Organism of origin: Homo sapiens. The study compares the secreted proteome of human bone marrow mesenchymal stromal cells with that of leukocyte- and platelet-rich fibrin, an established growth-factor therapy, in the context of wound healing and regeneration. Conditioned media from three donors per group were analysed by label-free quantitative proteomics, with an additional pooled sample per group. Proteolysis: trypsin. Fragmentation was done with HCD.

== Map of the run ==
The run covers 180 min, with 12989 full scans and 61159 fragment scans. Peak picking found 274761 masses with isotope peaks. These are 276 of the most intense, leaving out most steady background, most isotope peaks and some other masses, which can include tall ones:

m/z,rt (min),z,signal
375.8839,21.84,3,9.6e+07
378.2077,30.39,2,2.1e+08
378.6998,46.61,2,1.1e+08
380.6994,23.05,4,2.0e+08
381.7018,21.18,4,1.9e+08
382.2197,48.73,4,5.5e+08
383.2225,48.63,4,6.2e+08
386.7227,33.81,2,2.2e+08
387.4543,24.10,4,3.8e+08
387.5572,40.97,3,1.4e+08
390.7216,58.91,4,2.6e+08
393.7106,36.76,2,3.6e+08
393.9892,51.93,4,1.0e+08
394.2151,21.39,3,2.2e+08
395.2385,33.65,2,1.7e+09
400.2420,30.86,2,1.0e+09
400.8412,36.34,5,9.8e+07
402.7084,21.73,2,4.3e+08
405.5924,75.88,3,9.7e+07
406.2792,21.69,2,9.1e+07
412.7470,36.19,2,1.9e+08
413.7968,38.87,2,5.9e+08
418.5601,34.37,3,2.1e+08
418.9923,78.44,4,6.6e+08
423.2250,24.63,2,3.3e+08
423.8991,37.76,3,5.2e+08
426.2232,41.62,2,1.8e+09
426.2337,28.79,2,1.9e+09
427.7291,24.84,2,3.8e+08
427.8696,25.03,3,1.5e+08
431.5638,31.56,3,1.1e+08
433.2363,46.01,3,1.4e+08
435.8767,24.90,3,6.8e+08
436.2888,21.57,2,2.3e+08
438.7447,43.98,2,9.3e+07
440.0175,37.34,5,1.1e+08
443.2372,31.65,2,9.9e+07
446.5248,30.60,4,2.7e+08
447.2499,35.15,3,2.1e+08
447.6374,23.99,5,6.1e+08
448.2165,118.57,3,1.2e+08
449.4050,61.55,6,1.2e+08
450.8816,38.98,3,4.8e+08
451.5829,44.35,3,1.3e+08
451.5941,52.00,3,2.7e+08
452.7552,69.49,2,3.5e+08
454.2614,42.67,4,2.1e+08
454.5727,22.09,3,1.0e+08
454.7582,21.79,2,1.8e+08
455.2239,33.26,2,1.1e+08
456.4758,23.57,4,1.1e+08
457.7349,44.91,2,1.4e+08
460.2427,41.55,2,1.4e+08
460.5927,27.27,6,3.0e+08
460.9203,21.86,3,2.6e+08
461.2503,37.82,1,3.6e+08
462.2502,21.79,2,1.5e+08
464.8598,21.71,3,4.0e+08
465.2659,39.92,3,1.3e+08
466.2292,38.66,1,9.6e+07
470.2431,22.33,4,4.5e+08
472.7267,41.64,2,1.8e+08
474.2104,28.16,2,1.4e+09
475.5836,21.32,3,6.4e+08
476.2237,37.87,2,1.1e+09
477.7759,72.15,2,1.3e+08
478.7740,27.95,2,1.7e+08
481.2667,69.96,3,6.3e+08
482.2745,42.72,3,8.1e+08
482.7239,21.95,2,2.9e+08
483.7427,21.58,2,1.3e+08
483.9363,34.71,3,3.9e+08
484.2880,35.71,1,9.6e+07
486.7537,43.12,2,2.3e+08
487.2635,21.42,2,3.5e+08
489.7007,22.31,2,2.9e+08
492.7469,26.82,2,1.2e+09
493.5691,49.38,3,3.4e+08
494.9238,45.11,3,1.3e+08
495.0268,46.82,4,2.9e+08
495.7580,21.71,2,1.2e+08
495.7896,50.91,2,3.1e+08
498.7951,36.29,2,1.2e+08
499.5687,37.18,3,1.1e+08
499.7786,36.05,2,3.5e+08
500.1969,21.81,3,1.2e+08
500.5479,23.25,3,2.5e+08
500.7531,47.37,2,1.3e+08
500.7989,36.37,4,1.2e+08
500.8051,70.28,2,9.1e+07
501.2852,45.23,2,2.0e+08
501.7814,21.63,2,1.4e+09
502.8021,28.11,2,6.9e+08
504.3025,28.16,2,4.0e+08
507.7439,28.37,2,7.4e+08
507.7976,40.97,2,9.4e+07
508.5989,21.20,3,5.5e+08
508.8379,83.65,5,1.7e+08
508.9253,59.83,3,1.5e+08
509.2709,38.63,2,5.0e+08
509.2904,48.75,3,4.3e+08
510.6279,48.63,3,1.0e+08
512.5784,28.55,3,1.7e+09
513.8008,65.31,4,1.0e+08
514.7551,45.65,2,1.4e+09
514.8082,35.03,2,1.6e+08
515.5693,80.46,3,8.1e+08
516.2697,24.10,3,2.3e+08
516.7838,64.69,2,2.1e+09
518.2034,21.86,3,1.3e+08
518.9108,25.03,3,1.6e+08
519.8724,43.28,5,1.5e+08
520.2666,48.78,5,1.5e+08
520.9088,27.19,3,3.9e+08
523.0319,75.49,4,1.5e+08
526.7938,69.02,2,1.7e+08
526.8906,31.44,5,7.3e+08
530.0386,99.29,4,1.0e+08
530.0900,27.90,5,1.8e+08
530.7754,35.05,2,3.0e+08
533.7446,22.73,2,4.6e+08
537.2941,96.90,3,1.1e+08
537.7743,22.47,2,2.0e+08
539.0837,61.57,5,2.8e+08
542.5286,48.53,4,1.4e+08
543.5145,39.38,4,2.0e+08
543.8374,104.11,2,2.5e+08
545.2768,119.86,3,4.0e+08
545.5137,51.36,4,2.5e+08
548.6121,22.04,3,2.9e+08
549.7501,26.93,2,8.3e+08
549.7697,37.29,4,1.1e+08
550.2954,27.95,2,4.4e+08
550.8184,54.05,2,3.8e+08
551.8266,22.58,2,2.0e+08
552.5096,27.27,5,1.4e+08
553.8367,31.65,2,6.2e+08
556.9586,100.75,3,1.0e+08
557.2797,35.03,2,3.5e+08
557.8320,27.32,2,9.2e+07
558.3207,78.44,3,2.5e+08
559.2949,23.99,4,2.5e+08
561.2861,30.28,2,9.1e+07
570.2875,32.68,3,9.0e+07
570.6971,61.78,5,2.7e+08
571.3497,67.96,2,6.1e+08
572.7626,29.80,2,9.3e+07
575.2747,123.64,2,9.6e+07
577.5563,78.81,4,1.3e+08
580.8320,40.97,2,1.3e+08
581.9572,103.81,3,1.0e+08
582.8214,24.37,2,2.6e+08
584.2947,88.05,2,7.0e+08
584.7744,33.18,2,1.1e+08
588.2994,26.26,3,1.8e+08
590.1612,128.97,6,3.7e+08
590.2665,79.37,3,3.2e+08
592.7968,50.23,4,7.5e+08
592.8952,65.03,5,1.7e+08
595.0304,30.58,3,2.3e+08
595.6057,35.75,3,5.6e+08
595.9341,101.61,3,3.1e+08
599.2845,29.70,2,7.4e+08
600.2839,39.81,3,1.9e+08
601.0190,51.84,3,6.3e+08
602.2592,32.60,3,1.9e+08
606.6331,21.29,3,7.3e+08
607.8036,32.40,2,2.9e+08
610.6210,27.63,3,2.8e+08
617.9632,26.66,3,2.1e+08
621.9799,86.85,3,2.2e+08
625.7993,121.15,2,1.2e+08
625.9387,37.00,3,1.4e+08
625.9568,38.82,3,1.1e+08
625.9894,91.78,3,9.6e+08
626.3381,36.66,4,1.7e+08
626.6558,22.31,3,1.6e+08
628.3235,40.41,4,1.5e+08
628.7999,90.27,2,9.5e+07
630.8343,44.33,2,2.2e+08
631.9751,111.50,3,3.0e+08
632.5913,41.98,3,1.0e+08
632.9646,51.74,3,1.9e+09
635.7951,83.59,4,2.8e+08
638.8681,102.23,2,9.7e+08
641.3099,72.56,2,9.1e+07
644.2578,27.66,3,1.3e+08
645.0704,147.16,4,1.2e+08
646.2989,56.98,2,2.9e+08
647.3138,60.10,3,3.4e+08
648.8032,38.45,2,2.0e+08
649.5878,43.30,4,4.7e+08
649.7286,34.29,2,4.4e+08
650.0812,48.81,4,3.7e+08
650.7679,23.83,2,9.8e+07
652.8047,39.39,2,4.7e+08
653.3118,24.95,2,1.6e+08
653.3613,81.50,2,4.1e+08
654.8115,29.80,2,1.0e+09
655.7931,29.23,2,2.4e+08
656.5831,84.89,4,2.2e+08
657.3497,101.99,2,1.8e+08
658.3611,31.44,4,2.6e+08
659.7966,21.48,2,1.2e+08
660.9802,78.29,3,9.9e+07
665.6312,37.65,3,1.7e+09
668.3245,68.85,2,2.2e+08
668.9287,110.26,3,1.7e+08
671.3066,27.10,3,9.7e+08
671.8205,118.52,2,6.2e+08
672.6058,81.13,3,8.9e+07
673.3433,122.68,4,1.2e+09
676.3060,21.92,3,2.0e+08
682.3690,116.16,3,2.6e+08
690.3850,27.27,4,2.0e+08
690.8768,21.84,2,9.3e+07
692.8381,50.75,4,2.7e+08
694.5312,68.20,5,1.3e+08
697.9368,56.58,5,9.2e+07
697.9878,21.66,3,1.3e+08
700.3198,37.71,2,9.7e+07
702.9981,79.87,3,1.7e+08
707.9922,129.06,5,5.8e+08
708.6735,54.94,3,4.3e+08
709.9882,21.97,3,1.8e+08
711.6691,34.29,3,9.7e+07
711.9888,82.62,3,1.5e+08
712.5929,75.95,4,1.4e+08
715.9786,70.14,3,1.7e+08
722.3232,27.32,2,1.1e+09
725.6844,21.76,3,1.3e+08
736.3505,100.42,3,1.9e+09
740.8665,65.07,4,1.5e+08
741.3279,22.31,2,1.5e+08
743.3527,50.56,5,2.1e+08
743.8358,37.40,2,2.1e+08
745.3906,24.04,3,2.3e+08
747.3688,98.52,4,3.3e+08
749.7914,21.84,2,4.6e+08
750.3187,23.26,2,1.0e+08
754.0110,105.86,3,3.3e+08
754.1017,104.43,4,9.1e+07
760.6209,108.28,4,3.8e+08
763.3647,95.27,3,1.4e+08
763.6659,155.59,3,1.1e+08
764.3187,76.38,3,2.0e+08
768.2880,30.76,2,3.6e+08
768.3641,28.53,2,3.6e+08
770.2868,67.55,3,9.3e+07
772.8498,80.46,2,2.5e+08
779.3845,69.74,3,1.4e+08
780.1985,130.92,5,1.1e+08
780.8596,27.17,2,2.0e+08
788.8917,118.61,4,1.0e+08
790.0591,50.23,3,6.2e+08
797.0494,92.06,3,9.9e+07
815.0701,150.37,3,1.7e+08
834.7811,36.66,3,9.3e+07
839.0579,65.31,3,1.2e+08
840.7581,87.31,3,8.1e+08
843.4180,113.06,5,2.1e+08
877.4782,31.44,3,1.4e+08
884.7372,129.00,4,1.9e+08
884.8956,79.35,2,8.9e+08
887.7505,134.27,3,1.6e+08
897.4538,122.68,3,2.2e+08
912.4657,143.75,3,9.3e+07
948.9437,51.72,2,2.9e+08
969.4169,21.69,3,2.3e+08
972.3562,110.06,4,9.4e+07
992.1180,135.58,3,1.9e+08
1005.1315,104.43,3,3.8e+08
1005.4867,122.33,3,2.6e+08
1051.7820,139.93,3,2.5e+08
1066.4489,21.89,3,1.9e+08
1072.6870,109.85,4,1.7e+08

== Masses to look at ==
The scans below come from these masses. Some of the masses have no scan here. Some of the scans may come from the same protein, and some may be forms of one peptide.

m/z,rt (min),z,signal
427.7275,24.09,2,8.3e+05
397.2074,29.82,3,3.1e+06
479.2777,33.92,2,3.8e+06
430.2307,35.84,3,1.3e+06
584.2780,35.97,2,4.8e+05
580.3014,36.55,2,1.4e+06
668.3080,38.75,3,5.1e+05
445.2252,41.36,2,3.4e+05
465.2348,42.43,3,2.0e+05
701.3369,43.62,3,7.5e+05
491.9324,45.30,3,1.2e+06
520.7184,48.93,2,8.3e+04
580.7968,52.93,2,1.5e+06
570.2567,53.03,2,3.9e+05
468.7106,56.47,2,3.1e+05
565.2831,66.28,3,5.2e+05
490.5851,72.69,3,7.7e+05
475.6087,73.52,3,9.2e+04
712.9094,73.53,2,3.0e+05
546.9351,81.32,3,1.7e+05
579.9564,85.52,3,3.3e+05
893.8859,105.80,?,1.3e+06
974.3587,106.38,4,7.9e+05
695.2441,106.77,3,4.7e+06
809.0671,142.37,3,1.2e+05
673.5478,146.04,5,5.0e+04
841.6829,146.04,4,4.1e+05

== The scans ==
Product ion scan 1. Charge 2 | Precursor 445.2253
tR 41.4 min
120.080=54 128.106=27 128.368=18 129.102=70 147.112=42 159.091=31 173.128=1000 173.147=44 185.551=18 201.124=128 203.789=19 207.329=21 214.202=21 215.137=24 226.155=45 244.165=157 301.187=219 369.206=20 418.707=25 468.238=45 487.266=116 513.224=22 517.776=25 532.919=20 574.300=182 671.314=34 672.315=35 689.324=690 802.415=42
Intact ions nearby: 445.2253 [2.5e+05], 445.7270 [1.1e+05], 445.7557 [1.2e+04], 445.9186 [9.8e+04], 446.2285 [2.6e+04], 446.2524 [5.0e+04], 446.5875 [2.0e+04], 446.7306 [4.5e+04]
Ranking:
* SLDSWGPK - very high, 99%
Fragment annotation: 147.112 (y1); 244.165 (y2); 301.187 (y3); 487.266 (y4); 574.300 (y5); 689.324 (y6); 802.415 (y7); 201.124 (b2); 129.102 (y1-H2O); 226.155 (y2-H2O); 671.314 (y6-H2O); 173.128 (a2); 159.091 (immonium W)

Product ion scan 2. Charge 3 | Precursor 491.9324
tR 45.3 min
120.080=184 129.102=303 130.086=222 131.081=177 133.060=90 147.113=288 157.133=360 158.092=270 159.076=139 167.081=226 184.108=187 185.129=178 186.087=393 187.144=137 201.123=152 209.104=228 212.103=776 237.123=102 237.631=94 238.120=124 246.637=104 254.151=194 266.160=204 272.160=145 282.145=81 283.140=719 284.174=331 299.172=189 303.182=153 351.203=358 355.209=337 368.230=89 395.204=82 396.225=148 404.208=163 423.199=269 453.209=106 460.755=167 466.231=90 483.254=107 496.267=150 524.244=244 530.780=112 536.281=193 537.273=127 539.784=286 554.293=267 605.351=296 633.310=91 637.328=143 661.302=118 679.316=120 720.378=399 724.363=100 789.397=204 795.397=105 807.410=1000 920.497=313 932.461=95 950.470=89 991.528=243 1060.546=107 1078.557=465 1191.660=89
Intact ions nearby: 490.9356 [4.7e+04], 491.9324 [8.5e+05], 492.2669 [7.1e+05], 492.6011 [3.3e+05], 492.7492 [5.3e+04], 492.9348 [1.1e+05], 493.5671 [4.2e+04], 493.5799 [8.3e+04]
Ranking:
* LQTARPSDSQSKR - moderate, 75%
* another sequence or form - very low, 25%
Fragment annotation: 605.351 (y5); 303.182 (y5++); 720.378 (y6); 807.410 (y7); 404.208 (y7++); 1060.546 (y9); 530.780 (y9++); 158.092 (y1-NH3); 789.397 (y7-H2O); 395.204 (y7-H2O++); 396.225 (b4-H2O)

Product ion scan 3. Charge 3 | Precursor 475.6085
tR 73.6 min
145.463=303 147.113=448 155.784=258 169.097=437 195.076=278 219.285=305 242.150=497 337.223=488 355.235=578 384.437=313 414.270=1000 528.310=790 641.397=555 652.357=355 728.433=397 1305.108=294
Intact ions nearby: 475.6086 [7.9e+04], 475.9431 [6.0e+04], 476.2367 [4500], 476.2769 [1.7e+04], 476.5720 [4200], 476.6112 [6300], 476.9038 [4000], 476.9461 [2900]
Ranking:
* QLLVQDSLNPAVK - very high, 99%
Fragment annotation: 147.113 (y1); 414.270 (y4); 528.310 (y5); 641.397 (y6); 728.433 (y7); 242.150 (b2); 355.235 (b3); 337.223 (b3-H2O); 169.097 (int. PA)

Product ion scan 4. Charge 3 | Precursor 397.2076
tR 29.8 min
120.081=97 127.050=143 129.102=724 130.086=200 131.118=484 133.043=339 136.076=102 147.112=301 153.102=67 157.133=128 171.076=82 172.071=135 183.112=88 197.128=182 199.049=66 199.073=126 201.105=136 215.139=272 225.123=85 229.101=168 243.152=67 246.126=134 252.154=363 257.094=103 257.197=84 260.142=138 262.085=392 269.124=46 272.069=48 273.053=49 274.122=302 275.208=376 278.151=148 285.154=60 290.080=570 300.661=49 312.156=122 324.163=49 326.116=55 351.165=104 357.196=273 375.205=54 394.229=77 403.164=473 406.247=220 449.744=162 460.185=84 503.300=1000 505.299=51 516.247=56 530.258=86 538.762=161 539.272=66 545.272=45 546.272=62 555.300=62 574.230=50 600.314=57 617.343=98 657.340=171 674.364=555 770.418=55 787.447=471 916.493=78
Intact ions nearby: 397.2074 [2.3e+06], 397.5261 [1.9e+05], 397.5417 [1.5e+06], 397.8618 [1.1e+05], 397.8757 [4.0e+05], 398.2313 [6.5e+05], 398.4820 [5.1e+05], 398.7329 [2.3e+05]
Ranking:
* LC[Carbamidomethyl]ELGNPMKK - very high, 99%
Fragment annotation: 147.112 (y1); 275.208 (y2); 406.247 (y3); 503.300 (y4); 252.154 (y4++); 617.343 (y5); 674.364 (y6); 787.447 (y7); 394.229 (y7++); 916.493 (y8); 538.762 (y9++); 274.122 (b2); 403.164 (b3); 516.247 (b4); 129.102 (y1-H2O); 130.086 (y1-NH3); 257.197 (y2-H2O); 600.314 (y5-NH3); 300.661 (y5-NH3++); 657.340 (y6-NH3); 770.418 (y7-NH3); 449.744 (y8-H2O++); 246.126 (a2); 172.071 (int. GN); 201.105 (int. PM-CO); 229.101 (int. PM); 260.142 (int. MK); 262.085 (int. C[Carbamidomethyl]E-CO); 269.124 (int. GNP); 272.069 (int. C[Carbamidomethyl]E-H2O); 285.154 (int. LGN); 290.080 (int. C[Carbamidomethyl]E); 357.196 (int. PMK); 460.185 (int. C[Carbamidomethyl]ELG); 133.043 (immonium C(cam))

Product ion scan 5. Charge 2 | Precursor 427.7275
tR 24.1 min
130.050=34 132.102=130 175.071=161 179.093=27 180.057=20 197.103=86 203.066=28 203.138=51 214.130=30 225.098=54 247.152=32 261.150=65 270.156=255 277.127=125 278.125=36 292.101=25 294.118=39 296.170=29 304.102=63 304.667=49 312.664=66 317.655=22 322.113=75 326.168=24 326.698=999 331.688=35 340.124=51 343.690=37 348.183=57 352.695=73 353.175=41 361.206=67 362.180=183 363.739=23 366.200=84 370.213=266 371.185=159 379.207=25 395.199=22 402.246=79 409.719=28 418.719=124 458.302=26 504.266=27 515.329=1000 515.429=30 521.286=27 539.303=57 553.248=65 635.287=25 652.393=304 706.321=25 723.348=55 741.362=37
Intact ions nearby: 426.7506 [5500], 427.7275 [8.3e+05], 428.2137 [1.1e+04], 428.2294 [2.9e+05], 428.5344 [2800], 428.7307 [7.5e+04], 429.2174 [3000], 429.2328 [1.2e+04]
Ranking:
* DSHGRVAI - very high, 99%
Fragment annotation: 132.102 (y1); 203.138 (y2); 458.302 (y4); 515.329 (y5); 652.393 (y6); 326.698 (y6++); 370.213 (y7++); 203.066 (b2); 340.124 (b3); 553.248 (b5); 277.127 (b5++); 723.348 (b7); 362.180 (b7++); 361.206 (y7-H2O++); 322.113 (b3-H2O); 635.287 (b6-NH3); 317.655 (b6-H2O++); 706.321 (b7-NH3); 353.175 (b7-H2O++); 175.071 (a2); 418.719 (precursor-H2O++); 197.103 (int. SH-CO); 214.130 (int. GR); 225.098 (int. SH)

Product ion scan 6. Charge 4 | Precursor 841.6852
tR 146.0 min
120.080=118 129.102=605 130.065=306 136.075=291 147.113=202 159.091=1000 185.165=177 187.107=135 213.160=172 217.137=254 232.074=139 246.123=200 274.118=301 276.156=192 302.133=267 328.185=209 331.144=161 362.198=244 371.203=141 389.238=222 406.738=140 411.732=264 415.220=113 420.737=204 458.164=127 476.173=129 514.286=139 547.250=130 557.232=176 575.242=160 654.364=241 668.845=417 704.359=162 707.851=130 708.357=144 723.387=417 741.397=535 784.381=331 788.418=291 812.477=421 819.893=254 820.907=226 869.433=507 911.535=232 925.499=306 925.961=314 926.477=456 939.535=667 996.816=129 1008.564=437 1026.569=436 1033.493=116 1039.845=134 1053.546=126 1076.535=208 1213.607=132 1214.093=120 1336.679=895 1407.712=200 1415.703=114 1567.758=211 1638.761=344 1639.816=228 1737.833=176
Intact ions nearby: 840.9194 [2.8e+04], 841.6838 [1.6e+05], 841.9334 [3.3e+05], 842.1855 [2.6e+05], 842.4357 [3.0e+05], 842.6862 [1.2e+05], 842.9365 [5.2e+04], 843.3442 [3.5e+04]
Ranking:
* ARQGLGASVVSWSDVIVAC[Carbamidomethyl]APWQHWNVLEK - very high, 99%
Fragment annotation: 147.113 (y1); 276.156 (y2); 389.238 (y3); 788.418 (y6); 925.499 (y7); 1053.546 (y8); 1336.679 (y10); 668.845 (y10++); 1407.712 (y11); 704.359 (y11++); 1567.758 (y12); 784.381 (y12++); 1638.761 (y13); 819.893 (y13++); 1737.833 (y14); 869.433 (y14++); 925.961 (y15++); 1076.535 (y18++); 654.364 (b7); 741.397 (b8); 371.203 (b8++); 420.737 (b9++); 939.535 (b10); 1026.569 (b11); 707.851 (b14++); 129.102 (y1-H2O); 723.387 (b8-H2O); 362.198 (b8-H2O++); 411.732 (b9-H2O++); 1008.564 (b11-H2O); 911.535 (a10); 185.165 (int. VI-CO); 187.107 (int. SV); 213.160 (int. VI); 232.074 (int. AC[Carbamidomethyl]); 246.123 (int. SW-CO); 274.118 (int. SW); 302.133 (int. SDV); 328.185 (int. DVI); 331.144 (int. VAC[Carbamidomethyl]); 415.220 (int. SDVI); 476.173 (int. SWSD); 159.091 (immonium W); 708.357 (b14++ isotope)

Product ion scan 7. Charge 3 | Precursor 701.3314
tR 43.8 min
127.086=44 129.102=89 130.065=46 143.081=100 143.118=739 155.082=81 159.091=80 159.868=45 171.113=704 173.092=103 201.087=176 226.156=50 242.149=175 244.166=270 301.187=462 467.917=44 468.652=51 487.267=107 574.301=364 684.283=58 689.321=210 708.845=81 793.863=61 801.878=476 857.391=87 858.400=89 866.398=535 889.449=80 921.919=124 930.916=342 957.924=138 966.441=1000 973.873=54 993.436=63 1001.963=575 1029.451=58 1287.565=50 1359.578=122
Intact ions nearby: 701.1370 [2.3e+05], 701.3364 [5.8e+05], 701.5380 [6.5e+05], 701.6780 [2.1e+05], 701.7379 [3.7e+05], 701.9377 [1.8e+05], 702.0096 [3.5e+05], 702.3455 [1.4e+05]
Against scan 1, this peptide measures about 1212.54 Da heavier. Recurring here: that scan's y2, y3, y4, y5 and y6.
Ranking:
* VAAEEGEREQNSLDSWGPK - very high, 99%
Fragment annotation: 244.166 (y2); 301.187 (y3); 487.267 (y4); 574.301 (y5); 689.321 (y6); 889.449 (y8); 708.845 (y12++); 801.878 (y14++); 866.398 (y15++); 930.916 (y16++); 966.441 (y17++); 1001.963 (y18++); 171.113 (b2); 242.149 (b3); 129.102 (y1-H2O); 226.156 (y2-H2O); 857.391 (y15-H2O++); 921.919 (y16-H2O++); 957.924 (y17-NH3++); 993.436 (y18-NH3++); 143.118 (a2); 127.086 (int. GP-CO); 143.081 (int. AA); 155.082 (int. GP); 173.092 (int. AE-CO); 201.087 (int. AE); 159.091 (immonium W)

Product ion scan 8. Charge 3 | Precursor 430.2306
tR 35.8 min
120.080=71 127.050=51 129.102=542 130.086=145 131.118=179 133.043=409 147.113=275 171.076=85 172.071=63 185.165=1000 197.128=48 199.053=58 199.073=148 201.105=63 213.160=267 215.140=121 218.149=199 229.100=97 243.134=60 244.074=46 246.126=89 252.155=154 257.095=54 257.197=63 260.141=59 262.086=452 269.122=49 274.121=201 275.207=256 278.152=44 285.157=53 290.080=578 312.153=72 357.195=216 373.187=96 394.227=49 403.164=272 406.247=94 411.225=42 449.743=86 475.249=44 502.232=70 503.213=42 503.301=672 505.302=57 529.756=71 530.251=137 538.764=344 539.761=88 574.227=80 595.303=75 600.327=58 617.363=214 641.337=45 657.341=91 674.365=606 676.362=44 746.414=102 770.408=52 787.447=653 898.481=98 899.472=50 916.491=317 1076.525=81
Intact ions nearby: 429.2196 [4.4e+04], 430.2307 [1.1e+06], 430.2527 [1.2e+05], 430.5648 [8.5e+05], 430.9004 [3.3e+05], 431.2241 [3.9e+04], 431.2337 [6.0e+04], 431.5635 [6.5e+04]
Relative to scan 4, the neutral mass is about 99.07 Da heavier. The peaks in common include scan 4's y3, y4, y4++, y6, y7, y7++, y8 and y9++. Shifted by that mass: scan 4's b2 to 373.187 (b3 here), b3 to 502.232 (b4 here).
Ranking:
* VLC[Carbamidomethyl]ELGNPMKK - very high, 99%
Fragment annotation: 147.113 (y1); 275.207 (y2); 406.247 (y3); 503.301 (y4); 252.155 (y4++); 674.365 (y6); 787.447 (y7); 394.227 (y7++); 916.491 (y8); 1076.525 (y9); 538.764 (y9++); 595.303 (y10++); 213.160 (b2); 373.187 (b3); 502.232 (b4); 129.102 (y1-H2O); 130.086 (y1-NH3); 257.197 (y2-H2O); 657.341 (y6-NH3); 898.481 (y8-H2O); 899.472 (y8-NH3); 449.743 (y8-H2O++); 529.756 (y9-H2O++); 530.251 (y9-NH3++); 185.165 (a2); 172.071 (int. GN); 201.105 (int. PM-CO); 215.140 (int. EL-CO); 229.100 (int. PM); 243.134 (int. EL); 246.126 (int. LC[Carbamidomethyl]-CO); 260.141 (int. MK); 262.086 (int. C[Carbamidomethyl]E-CO); 269.122 (int. GNP); 274.121 (int. LC[Carbamidomethyl]); 285.157 (int. LGN); 290.080 (int. C[Carbamidomethyl]E); 357.195 (int. PMK); 403.164 (int. LC[Carbamidomethyl]E); 133.043 (immonium C(cam))

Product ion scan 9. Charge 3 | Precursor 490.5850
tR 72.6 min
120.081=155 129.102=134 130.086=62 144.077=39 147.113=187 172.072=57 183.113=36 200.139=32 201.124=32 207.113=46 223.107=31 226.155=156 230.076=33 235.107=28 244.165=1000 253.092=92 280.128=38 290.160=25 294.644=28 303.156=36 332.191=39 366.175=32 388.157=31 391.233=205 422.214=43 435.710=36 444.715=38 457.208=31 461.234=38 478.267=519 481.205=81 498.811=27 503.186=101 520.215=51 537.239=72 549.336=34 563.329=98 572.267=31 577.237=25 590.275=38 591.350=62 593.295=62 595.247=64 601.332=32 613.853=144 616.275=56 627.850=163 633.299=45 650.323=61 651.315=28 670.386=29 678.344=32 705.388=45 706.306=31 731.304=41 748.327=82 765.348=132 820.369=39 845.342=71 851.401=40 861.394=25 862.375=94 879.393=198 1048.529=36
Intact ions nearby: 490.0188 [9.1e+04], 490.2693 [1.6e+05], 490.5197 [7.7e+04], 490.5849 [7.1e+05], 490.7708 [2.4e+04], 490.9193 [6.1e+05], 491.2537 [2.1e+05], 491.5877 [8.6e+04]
Ranking:
* NGIHDLDNISFPK - very high, 99%
Fragment annotation: 147.113 (y1); 244.165 (y2); 391.233 (y3); 478.267 (y4); 591.350 (y5); 705.388 (y6); 1048.529 (y9); 593.295 (y10++); 678.344 (y12++); 172.072 (b2); 422.214 (b4); 537.239 (b5); 650.323 (b6); 765.348 (b7); 879.393 (b8); 129.102 (y1-H2O); 130.086 (y1-NH3); 226.155 (y2-H2O); 461.234 (y4-NH3); 520.215 (b5-NH3); 633.299 (b6-NH3); 748.327 (b7-NH3); 861.394 (b8-H2O); 862.375 (b8-NH3); 144.077 (a2); 851.401 (a8); 183.113 (int. IS-H2O); 201.124 (int. IS); 207.113 (int. SF-CO); 230.076 (int. DN); 235.107 (int. SF); 253.092 (int. HD); 366.175 (int. IHD); 481.205 (int. HDLD); 120.081 (immonium F)

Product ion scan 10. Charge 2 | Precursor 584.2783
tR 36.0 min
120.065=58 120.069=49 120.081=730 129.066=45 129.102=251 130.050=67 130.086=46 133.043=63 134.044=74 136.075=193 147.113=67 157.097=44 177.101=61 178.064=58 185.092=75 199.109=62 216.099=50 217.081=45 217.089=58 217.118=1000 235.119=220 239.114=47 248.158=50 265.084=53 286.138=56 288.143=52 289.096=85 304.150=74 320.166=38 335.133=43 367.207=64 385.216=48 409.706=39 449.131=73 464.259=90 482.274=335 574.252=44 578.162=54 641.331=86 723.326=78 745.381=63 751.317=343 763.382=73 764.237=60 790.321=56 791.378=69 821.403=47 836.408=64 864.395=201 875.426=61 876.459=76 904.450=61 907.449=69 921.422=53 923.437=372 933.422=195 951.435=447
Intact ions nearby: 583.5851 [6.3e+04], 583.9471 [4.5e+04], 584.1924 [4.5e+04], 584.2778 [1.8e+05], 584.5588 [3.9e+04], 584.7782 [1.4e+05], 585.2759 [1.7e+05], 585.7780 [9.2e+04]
Ranking:
* MRNGYELSPT - moderate, 75%
* another sequence or form - very low, 25%
Fragment annotation: 120.065 (y1); 217.118 (y2); 304.150 (y3); 751.317 (b6); 864.395 (b7); 951.435 (b8); 199.109 (y2-H2O); 286.138 (y3-H2O); 933.422 (b8-H2O); 723.326 (a6); 836.408 (a7); 923.437 (a8); 335.133 (int. NGY); 136.075 (immonium Y)

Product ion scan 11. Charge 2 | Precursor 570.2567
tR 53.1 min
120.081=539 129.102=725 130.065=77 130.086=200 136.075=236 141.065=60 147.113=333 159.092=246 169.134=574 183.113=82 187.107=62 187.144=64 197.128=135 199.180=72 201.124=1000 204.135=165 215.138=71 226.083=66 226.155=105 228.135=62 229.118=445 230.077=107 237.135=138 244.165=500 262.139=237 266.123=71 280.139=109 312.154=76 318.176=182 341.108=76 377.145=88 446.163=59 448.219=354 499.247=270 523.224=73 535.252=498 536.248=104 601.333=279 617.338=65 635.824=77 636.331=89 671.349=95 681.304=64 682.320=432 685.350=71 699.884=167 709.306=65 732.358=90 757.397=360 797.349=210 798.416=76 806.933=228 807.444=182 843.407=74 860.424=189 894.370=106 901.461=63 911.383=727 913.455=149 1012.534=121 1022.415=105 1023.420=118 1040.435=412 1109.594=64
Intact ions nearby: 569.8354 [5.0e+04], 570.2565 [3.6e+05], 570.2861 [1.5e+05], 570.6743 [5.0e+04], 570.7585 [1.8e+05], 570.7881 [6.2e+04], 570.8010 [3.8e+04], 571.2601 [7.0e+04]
Ranking:
* VENDFSWDK - very high, 99%
Fragment annotation: 147.113 (y1); 262.139 (y2); 448.219 (y3); 535.252 (y4); 682.320 (y5); 797.349 (y6); 911.383 (y7); 1040.435 (y8); 229.118 (b2); 129.102 (y1-H2O); 130.086 (y1-NH3); 894.370 (y7-NH3); 1022.415 (y8-H2O); 201.124 (a2); 230.077 (int. ND); 377.145 (int. NDF); 120.081 (immonium F); 159.092 (immonium W); 1023.420 (y8-H2O isotope)

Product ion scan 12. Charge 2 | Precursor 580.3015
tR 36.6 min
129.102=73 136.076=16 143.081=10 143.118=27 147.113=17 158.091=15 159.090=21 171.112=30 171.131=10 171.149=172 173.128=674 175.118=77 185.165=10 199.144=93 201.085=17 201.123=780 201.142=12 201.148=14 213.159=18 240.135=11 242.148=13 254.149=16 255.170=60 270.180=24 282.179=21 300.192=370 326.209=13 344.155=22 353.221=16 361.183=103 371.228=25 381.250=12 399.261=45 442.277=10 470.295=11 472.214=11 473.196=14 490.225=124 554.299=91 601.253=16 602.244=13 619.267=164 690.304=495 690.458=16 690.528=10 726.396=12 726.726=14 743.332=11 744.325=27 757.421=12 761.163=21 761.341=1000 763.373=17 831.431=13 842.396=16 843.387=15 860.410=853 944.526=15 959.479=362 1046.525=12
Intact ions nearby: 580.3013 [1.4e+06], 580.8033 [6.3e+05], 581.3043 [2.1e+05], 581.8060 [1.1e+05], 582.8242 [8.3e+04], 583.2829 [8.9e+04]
Ranking:
* SLVVAAEEGER - very high, 99%
Fragment annotation: 175.118 (y1); 361.183 (y3); 490.225 (y4); 619.267 (y5); 690.304 (y6); 761.341 (y7); 860.410 (y8); 959.479 (y9); 201.123 (b2); 300.192 (b3); 399.261 (b4); 470.295 (b5); 158.091 (y1-NH3); 344.155 (y3-NH3); 472.214 (y4-H2O); 473.196 (y4-NH3); 601.253 (y5-H2O); 602.244 (y5-NH3); 743.332 (y7-H2O); 842.396 (y8-H2O); 843.387 (y8-NH3); 282.179 (b3-H2O); 381.250 (b4-H2O); 173.128 (a2); 143.081 (int. AA); 143.118 (int. VA-CO); 171.112 (int. VA); 171.149 (int. VV-CO); 185.165 (int. LV-CO); 199.144 (int. VV); 201.085 (int. AE); 213.159 (int. LV); 242.148 (int. VAA); 270.180 (int. VVA)

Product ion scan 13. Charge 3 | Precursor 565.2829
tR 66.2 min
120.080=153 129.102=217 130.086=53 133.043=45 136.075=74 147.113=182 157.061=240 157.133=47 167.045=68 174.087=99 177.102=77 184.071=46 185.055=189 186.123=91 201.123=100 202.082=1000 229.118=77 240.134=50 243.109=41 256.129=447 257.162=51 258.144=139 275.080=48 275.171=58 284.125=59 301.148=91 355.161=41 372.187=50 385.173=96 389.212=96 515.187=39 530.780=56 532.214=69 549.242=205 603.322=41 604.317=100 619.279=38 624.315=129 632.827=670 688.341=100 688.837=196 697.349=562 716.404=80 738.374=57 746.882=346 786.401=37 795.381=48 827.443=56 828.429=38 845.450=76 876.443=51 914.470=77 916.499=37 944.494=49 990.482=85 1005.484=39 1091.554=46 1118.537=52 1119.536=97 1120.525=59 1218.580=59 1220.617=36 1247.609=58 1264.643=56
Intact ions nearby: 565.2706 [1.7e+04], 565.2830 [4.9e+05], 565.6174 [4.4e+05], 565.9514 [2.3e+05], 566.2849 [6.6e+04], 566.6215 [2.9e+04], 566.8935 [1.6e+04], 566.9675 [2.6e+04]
Ranking:
* SNVEGFERLIC[Carbamidomethyl]NQK - very high, 99%
Fragment annotation: 147.113 (y1); 275.171 (y2); 389.212 (y3); 549.242 (y4); 530.780 (y8++); 604.317 (y9++); 1264.643 (y10); 632.827 (y10++); 697.349 (y11++); 746.882 (y12++); 202.082 (b2); 301.148 (b3); 129.102 (y1-H2O); 130.086 (y1-NH3); 257.162 (y2-H2O); 258.144 (y2-NH3); 372.187 (y3-NH3); 532.214 (y4-NH3); 1247.609 (y10-NH3); 624.315 (y10-NH3++); 688.341 (y11-H2O++); 688.837 (y11-NH3++); 738.374 (y12-NH3++); 795.381 (y13-NH3++); 184.071 (b2-H2O); 185.055 (b2-NH3); 284.125 (b3-NH3); 174.087 (a2); 201.123 (int. VE-CO); 229.118 (int. VE); 243.109 (int. NQ); 275.080 (int. C[Carbamidomethyl]N); 120.080 (immonium F); 133.043 (immonium C(cam))

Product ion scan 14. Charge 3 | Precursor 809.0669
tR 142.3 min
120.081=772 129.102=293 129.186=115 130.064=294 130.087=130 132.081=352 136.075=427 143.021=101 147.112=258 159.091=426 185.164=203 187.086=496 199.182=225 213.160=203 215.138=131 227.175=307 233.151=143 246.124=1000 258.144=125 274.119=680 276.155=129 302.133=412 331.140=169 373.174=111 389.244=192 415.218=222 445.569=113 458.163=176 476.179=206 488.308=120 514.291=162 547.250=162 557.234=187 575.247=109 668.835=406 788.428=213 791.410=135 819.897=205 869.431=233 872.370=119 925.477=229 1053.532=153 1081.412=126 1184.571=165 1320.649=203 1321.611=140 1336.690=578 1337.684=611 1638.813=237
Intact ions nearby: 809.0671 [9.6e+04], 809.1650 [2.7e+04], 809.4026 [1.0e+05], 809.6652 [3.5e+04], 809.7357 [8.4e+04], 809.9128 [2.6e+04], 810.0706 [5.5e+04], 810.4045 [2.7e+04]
Against scan 6, this peptide measures about 938.53 Da lighter. Recurring here: scan 6's y2, y3, y6, y8, y10, y10++, y13++ and y14++.
Ranking:
* SWSDVIVAC[Carbamidomethyl]APWQHWNVLEK - very high, 99%
Fragment annotation: 147.112 (y1); 276.155 (y2); 389.244 (y3); 488.308 (y4); 788.428 (y6); 925.477 (y7); 1053.532 (y8); 1336.690 (y10); 668.835 (y10++); 819.897 (y13++); 869.431 (y14++); 274.119 (b2); 476.179 (b4); 575.247 (b5); 129.102 (y1-H2O); 130.087 (y1-NH3); 258.144 (y2-H2O); 458.163 (b4-H2O); 557.234 (b5-H2O); 246.124 (a2); 547.250 (a5); 185.164 (int. VI-CO); 213.160 (int. VI); 302.133 (int. SDV); 415.218 (int. SDVI); 159.091 (immonium W); 1337.684 (y10 isotope)

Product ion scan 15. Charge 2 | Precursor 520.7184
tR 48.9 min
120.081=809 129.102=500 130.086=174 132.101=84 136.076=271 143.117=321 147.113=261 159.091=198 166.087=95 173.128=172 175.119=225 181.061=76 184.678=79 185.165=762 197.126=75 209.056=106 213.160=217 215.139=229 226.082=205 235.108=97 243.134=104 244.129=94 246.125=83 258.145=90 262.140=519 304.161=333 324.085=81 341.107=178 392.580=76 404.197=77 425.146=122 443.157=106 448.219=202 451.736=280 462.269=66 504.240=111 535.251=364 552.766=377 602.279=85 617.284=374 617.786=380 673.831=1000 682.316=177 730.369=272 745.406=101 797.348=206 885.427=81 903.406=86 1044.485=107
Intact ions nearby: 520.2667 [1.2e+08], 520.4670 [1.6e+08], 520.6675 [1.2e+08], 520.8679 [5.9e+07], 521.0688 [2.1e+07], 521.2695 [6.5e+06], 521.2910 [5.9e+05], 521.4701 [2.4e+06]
Compared with scan 11, the neutral mass is about 99.08 Da lighter. Shared peaks include that scan's y1, y2, y3, y4, y5 and y6.
Ranking:
* ENDFSWDK - very high, 99%
Fragment annotation: 147.113 (y1); 262.140 (y2); 448.219 (y3); 535.251 (y4); 682.316 (y5); 797.348 (y6); 129.102 (y1-H2O); 130.086 (y1-NH3); 244.129 (y2-H2O); 226.082 (b2-H2O); 341.107 (b3-H2O); 120.081 (immonium F); 159.091 (immonium W)

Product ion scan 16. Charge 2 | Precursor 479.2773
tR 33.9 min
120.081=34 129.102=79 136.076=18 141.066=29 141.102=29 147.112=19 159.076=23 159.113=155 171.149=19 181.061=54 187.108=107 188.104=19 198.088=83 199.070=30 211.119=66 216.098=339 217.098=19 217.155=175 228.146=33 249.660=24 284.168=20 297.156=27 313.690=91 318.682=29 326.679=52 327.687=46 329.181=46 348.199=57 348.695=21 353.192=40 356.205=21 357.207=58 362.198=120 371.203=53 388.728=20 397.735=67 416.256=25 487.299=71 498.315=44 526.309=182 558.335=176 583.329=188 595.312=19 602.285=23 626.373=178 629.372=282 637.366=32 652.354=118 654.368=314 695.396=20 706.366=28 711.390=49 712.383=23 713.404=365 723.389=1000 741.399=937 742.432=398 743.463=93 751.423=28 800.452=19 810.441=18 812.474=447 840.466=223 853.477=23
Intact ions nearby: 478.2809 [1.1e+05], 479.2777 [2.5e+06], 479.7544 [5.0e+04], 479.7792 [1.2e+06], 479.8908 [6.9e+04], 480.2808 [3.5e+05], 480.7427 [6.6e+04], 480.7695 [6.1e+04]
Compared with scan 6, this peptide measures about 2406.17 Da lighter. The peaks in common include that scan's b7, b8 and b8++.
Ranking:
* ARQGLGASVV - very high, 99%
Fragment annotation: 217.155 (y2); 228.146 (b2); 356.205 (b3); 526.309 (b5); 583.329 (b6); 654.368 (b7); 327.687 (b7++); 741.399 (b8); 371.203 (b8++); 840.466 (b9); 211.119 (b2-NH3); 318.682 (b7-H2O++); 723.389 (b8-H2O); 362.198 (b8-H2O++); 498.315 (a5); 626.373 (a7); 713.404 (a8); 812.474 (a9); 141.066 (int. AS-H2O); 159.076 (int. AS); 159.113 (int. SV-CO); 187.108 (int. SV); 198.088 (int. GAS-H2O); 216.098 (int. GAS); 329.181 (int. LGAS)

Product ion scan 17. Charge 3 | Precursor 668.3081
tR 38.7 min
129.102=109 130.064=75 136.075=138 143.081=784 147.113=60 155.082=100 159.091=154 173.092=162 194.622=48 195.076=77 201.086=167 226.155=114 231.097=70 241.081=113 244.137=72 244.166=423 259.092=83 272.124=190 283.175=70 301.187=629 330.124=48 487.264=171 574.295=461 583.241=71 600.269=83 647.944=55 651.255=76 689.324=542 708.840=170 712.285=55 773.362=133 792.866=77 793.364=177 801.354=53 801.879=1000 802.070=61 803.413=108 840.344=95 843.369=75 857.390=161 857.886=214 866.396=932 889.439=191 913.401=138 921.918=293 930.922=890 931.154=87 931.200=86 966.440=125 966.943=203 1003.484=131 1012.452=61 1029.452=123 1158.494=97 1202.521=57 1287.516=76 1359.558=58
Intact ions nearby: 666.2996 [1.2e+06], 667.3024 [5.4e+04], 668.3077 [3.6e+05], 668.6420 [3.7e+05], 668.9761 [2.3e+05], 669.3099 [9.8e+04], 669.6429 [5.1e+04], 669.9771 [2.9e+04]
Compared with scan 7, this peptide measures about 99.07 Da lighter. The peaks in common include that scan's y5, y6, y8, y12++, y14++, y15++, y16++ and y17++. Shifted by that mass: scan 7's b3 to 143.081 (b2 here).
Ranking:
* AAEEGEREQNSLDSWGPK - very high, 99%
Fragment annotation: 147.113 (y1); 244.166 (y2); 301.187 (y3); 487.264 (y4); 244.137 (y4++); 574.295 (y5); 689.324 (y6); 889.439 (y8); 1003.484 (y9); 708.840 (y12++); 773.362 (y13++); 801.879 (y14++); 866.396 (y15++); 930.922 (y16++); 966.440 (y17++); 143.081 (b2); 272.124 (b3); 129.102 (y1-H2O); 226.155 (y2-H2O); 283.175 (y3-H2O); 792.866 (y14-H2O++); 793.364 (y14-NH3++); 857.390 (y15-H2O++); 857.886 (y15-NH3++); 921.918 (y16-H2O++); 155.082 (int. GP); 173.092 (int. AE-CO); 201.086 (int. AE); 231.097 (int. EE-CO); 241.081 (int. EE-H2O); 259.092 (int. EE); 159.091 (immonium W); 966.943 (y17++ isotope)

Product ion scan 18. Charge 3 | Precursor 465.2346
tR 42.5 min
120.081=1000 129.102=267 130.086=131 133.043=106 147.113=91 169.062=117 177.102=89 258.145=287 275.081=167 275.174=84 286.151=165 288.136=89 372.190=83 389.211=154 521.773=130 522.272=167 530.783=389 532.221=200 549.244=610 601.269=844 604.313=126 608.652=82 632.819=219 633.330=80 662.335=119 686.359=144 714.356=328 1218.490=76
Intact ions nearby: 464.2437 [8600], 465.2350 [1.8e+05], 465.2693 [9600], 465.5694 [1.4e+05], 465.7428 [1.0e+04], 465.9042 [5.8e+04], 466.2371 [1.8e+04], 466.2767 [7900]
Against scan 13, this peptide measures about 300.14 Da lighter. Shared peaks include that scan's y1, y2, y3, y4, y8++, y9++ and y10++.
Ranking:
* EGFERLIC[Carbamidomethyl]NQK - very high, 99%
Fragment annotation: 147.113 (y1); 275.174 (y2); 389.211 (y3); 549.244 (y4); 662.335 (y5); 530.783 (y8++); 604.313 (y9++); 632.819 (y10++); 129.102 (y1-H2O); 130.086 (y1-NH3); 258.145 (y2-NH3); 372.190 (y3-NH3); 532.221 (y4-NH3); 521.773 (y8-H2O++); 522.272 (y8-NH3++); 169.062 (b2-H2O); 601.269 (b5-H2O); 714.356 (b6-H2O); 275.081 (int. C[Carbamidomethyl]N); 286.151 (int. ER); 120.081 (immonium F); 133.043 (immonium C(cam))

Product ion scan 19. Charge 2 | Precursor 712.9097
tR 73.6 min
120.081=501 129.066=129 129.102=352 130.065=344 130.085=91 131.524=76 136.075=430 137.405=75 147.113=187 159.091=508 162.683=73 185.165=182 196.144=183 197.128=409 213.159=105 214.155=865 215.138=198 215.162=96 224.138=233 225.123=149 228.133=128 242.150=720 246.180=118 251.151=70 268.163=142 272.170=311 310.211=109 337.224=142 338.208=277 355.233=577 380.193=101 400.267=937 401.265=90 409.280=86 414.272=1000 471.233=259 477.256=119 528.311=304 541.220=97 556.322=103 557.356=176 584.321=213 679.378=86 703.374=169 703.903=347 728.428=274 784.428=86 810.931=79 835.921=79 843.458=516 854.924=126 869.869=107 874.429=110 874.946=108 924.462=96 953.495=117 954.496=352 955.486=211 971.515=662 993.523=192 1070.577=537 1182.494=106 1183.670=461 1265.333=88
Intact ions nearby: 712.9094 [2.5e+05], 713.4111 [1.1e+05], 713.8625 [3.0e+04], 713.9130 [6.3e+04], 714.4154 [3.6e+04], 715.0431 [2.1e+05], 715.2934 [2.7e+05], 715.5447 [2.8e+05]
Same neutral mass as scan 3, at another charge and at about the same time. Shared peaks include scan 3's b2, b3, y1, y4, y5 and y7.
Ranking:
* QLLVQDSLNPAVK - very high, 99%
Fragment annotation: 147.113 (y1); 246.180 (y2); 414.272 (y4); 528.311 (y5); 728.428 (y7); 843.458 (y8); 971.515 (y9); 1070.577 (y10); 1183.670 (y11); 242.150 (b2); 355.233 (b3); 784.428 (b7); 129.102 (y1-H2O); 130.085 (y1-NH3); 953.495 (y9-H2O); 954.496 (y9-NH3); 477.256 (y9-H2O++); 224.138 (b2-H2O); 225.123 (b2-NH3); 337.224 (b3-H2O); 338.208 (b3-NH3); 679.378 (b6-H2O); 993.523 (b9-H2O); 214.155 (a2); 703.903 (precursor-H2O++); 185.165 (int. LV-CO); 213.159 (int. LV); 228.133 (int. VQ); 268.163 (int. PAV)

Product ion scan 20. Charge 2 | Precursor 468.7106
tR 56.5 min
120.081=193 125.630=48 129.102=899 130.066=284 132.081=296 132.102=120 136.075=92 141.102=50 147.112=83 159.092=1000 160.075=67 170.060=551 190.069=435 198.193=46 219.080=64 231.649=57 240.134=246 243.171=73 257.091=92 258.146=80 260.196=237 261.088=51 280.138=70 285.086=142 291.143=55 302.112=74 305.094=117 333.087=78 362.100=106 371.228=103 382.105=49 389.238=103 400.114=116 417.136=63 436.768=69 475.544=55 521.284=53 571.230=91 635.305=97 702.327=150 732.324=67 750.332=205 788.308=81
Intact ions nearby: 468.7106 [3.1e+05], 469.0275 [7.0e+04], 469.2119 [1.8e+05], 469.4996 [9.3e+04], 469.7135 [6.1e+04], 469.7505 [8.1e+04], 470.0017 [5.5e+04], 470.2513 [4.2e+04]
Ranking:
* WDMDEIK - very low, 30%
* DWMDEIK - very low, 20%
* another sequence or form - low, 50%
Fragment annotation, taking the likeliest candidate: 147.112 (y1); 260.196 (y2); 389.238 (y3); 635.305 (y5); 750.332 (y6); 302.112 (b2); 129.102 (y1-H2O); 243.171 (y2-NH3); 371.228 (y3-H2O); 732.324 (y6-H2O); 362.100 (int. DMD); 159.092 (immonium W)

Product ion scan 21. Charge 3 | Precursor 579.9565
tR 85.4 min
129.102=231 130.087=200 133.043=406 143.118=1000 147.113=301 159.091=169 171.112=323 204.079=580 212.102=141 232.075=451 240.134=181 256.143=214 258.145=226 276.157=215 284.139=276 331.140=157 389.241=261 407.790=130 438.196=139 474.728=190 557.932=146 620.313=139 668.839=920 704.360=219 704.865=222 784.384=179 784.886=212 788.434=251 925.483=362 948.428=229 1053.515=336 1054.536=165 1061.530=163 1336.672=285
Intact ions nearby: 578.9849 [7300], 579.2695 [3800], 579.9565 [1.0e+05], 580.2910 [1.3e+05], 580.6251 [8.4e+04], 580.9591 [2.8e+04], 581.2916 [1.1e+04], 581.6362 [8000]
Relative to scan 14, the neutral mass is about 687.33 Da lighter. Shared peaks include that scan's y1, y2, y3, y6, y7, y10 and y10++.
Ranking:
* VAC[Carbamidomethyl]APWQHWNVLEK - very high, 99%
Fragment annotation: 147.113 (y1); 276.157 (y2); 389.241 (y3); 788.434 (y6); 925.483 (y7); 620.313 (y9++); 1336.672 (y10); 668.839 (y10++); 704.360 (y11++); 784.384 (y12++); 171.112 (b2); 331.140 (b3); 129.102 (y1-H2O); 130.087 (y1-NH3); 258.145 (y2-H2O); 143.118 (a2); 204.079 (int. AC[Carbamidomethyl]-CO); 232.075 (int. AC[Carbamidomethyl]); 256.143 (int. PW-CO); 284.139 (int. PW); 133.043 (immonium C(cam)); 159.091 (immonium W); 704.865 (y11++ isotope); 784.886 (y12++ isotope)

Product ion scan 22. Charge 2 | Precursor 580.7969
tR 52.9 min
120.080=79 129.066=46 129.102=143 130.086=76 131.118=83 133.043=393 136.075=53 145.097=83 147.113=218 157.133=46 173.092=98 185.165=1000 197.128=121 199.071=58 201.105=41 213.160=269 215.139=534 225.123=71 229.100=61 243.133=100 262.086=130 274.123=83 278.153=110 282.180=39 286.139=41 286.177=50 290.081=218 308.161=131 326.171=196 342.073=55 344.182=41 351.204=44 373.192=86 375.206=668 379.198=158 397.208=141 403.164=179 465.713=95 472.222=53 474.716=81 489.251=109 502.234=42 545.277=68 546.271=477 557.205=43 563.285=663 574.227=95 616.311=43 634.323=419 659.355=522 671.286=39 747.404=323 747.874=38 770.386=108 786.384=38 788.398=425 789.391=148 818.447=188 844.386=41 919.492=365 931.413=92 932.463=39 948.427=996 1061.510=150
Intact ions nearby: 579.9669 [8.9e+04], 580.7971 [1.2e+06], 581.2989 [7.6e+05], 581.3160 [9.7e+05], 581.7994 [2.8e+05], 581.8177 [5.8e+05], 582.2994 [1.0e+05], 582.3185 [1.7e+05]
Against scan 8, this peptide measures about 128.09 Da lighter. The peaks in common include scan 8's b2, b3, b4 and y1. Shifted by that mass: scan 8's y3 to 278.153 (y2 here), y4 to 375.206 (y3 here), y6 to 546.271 (y5 here), y7 to 659.355 (y6 here), y8 to 788.398 (y7 here).
Ranking:
* VLC[Carbamidomethyl]ELGNPMK - very high, 99%
Fragment annotation: 147.113 (y1); 278.153 (y2); 375.206 (y3); 489.251 (y4); 546.271 (y5); 659.355 (y6); 788.398 (y7); 948.427 (y8); 474.716 (y8++); 1061.510 (y9); 213.160 (b2); 373.192 (b3); 502.234 (b4); 786.384 (b7); 129.102 (y1-H2O); 130.086 (y1-NH3); 472.222 (y4-NH3); 770.386 (y7-H2O); 465.713 (y8-H2O++); 185.165 (a2); 201.105 (int. PM-CO); 215.139 (int. EL-CO); 225.123 (int. EL-H2O); 229.100 (int. PM); 243.133 (int. EL); 262.086 (int. C[Carbamidomethyl]E-CO); 274.123 (int. LC[Carbamidomethyl]); 290.081 (int. C[Carbamidomethyl]E); 403.164 (int. LC[Carbamidomethyl]E); 133.043 (immonium C(cam))

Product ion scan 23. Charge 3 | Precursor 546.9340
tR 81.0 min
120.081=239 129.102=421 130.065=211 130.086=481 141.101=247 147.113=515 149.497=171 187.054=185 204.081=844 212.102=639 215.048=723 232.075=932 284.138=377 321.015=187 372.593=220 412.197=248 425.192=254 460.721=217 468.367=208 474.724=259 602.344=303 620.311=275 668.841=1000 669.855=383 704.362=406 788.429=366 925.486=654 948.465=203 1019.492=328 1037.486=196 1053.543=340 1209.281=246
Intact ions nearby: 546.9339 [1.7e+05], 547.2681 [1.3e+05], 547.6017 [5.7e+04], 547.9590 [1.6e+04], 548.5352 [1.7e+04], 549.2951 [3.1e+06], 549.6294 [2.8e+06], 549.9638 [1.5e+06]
Compared with scan 21, the neutral mass is about 99.07 Da lighter. Recurring here: scan 21's y1, y6, y7, y9++, y10++ and y11++. Shifted by that mass: that scan's b3 to 232.075 (b2 here).
Ranking:
* AC[Carbamidomethyl]APWQHWNVLEK - very high, 99%
Fragment annotation: 147.113 (y1); 602.344 (y5); 788.429 (y6); 925.486 (y7); 1053.543 (y8); 620.311 (y9++); 668.841 (y10++); 704.362 (y11++); 232.075 (b2); 129.102 (y1-H2O); 130.086 (y1-NH3); 204.081 (a2); 284.138 (int. PW); 412.197 (int. PWQ)

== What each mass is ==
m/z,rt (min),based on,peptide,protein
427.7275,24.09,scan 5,DSHGRVAI,ITGA2B
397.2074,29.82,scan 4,LC[Carbamidomethyl]ELGNPMKK,ITGA2B
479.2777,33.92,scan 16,ARQGLGASVV,ITGA2B
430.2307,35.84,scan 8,VLC[Carbamidomethyl]ELGNPMKK,ITGA2B
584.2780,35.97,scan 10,MRNGYELSPT (uncertain),"PSMB2, if the peptide is right"
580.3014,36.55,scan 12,SLVVAAEEGER,ITGA2B
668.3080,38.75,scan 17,AAEEGEREQNSLDSWGPK,ITGA2B
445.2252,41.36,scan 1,SLDSWGPK,ITGA2B
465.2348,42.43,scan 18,EGFERLIC[Carbamidomethyl]NQK,ITGA2B
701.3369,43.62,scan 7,VAAEEGEREQNSLDSWGPK,ITGA2B
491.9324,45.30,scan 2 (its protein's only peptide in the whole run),LQTARPSDSQSKR (uncertain),"DUSP16, if the peptide is right (rests on one peptide)"
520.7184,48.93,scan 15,ENDFSWDK,ITGA2B
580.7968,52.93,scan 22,VLC[Carbamidomethyl]ELGNPMK,ITGA2B
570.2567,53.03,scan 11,VENDFSWDK,ITGA2B
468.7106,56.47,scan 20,WDMDEIK (only a guess),-
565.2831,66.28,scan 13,SNVEGFERLIC[Carbamidomethyl]NQK,ITGA2B
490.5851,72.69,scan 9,NGIHDLDNISFPK,PSMB2
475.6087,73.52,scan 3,QLLVQDSLNPAVK,ITGA2B
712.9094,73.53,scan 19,QLLVQDSLNPAVK,ITGA2B
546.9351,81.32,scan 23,AC[Carbamidomethyl]APWQHWNVLEK,ITGA2B
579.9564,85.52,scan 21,VAC[Carbamidomethyl]APWQHWNVLEK,ITGA2B
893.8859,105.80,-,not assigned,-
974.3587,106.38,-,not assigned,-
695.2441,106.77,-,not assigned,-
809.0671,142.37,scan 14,SWSDVIVAC[Carbamidomethyl]APWQHWNVLEK,ITGA2B
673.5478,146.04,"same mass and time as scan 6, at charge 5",ARQGLGASVVSWSDVIVAC[Carbamidomethyl]APWQHWNVLEK,ITGA2B
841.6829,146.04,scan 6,ARQGLGASVVSWSDVIVAC[Carbamidomethyl]APWQHWNVLEK,ITGA2B

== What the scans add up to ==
- Scans 1, 3, 4, 5, 6, 7, 8, 11, 12, 13, 14, 15, 16, 17, 18, 19, 21, 22 and 23: 18 peptides of Integrin alpha-IIb (ITGA2B, P08514). These scans cover residues 59-66, 120-149, 187-195, 490-502, 695-708, 716-726 and 789-810 of its 1039 residues.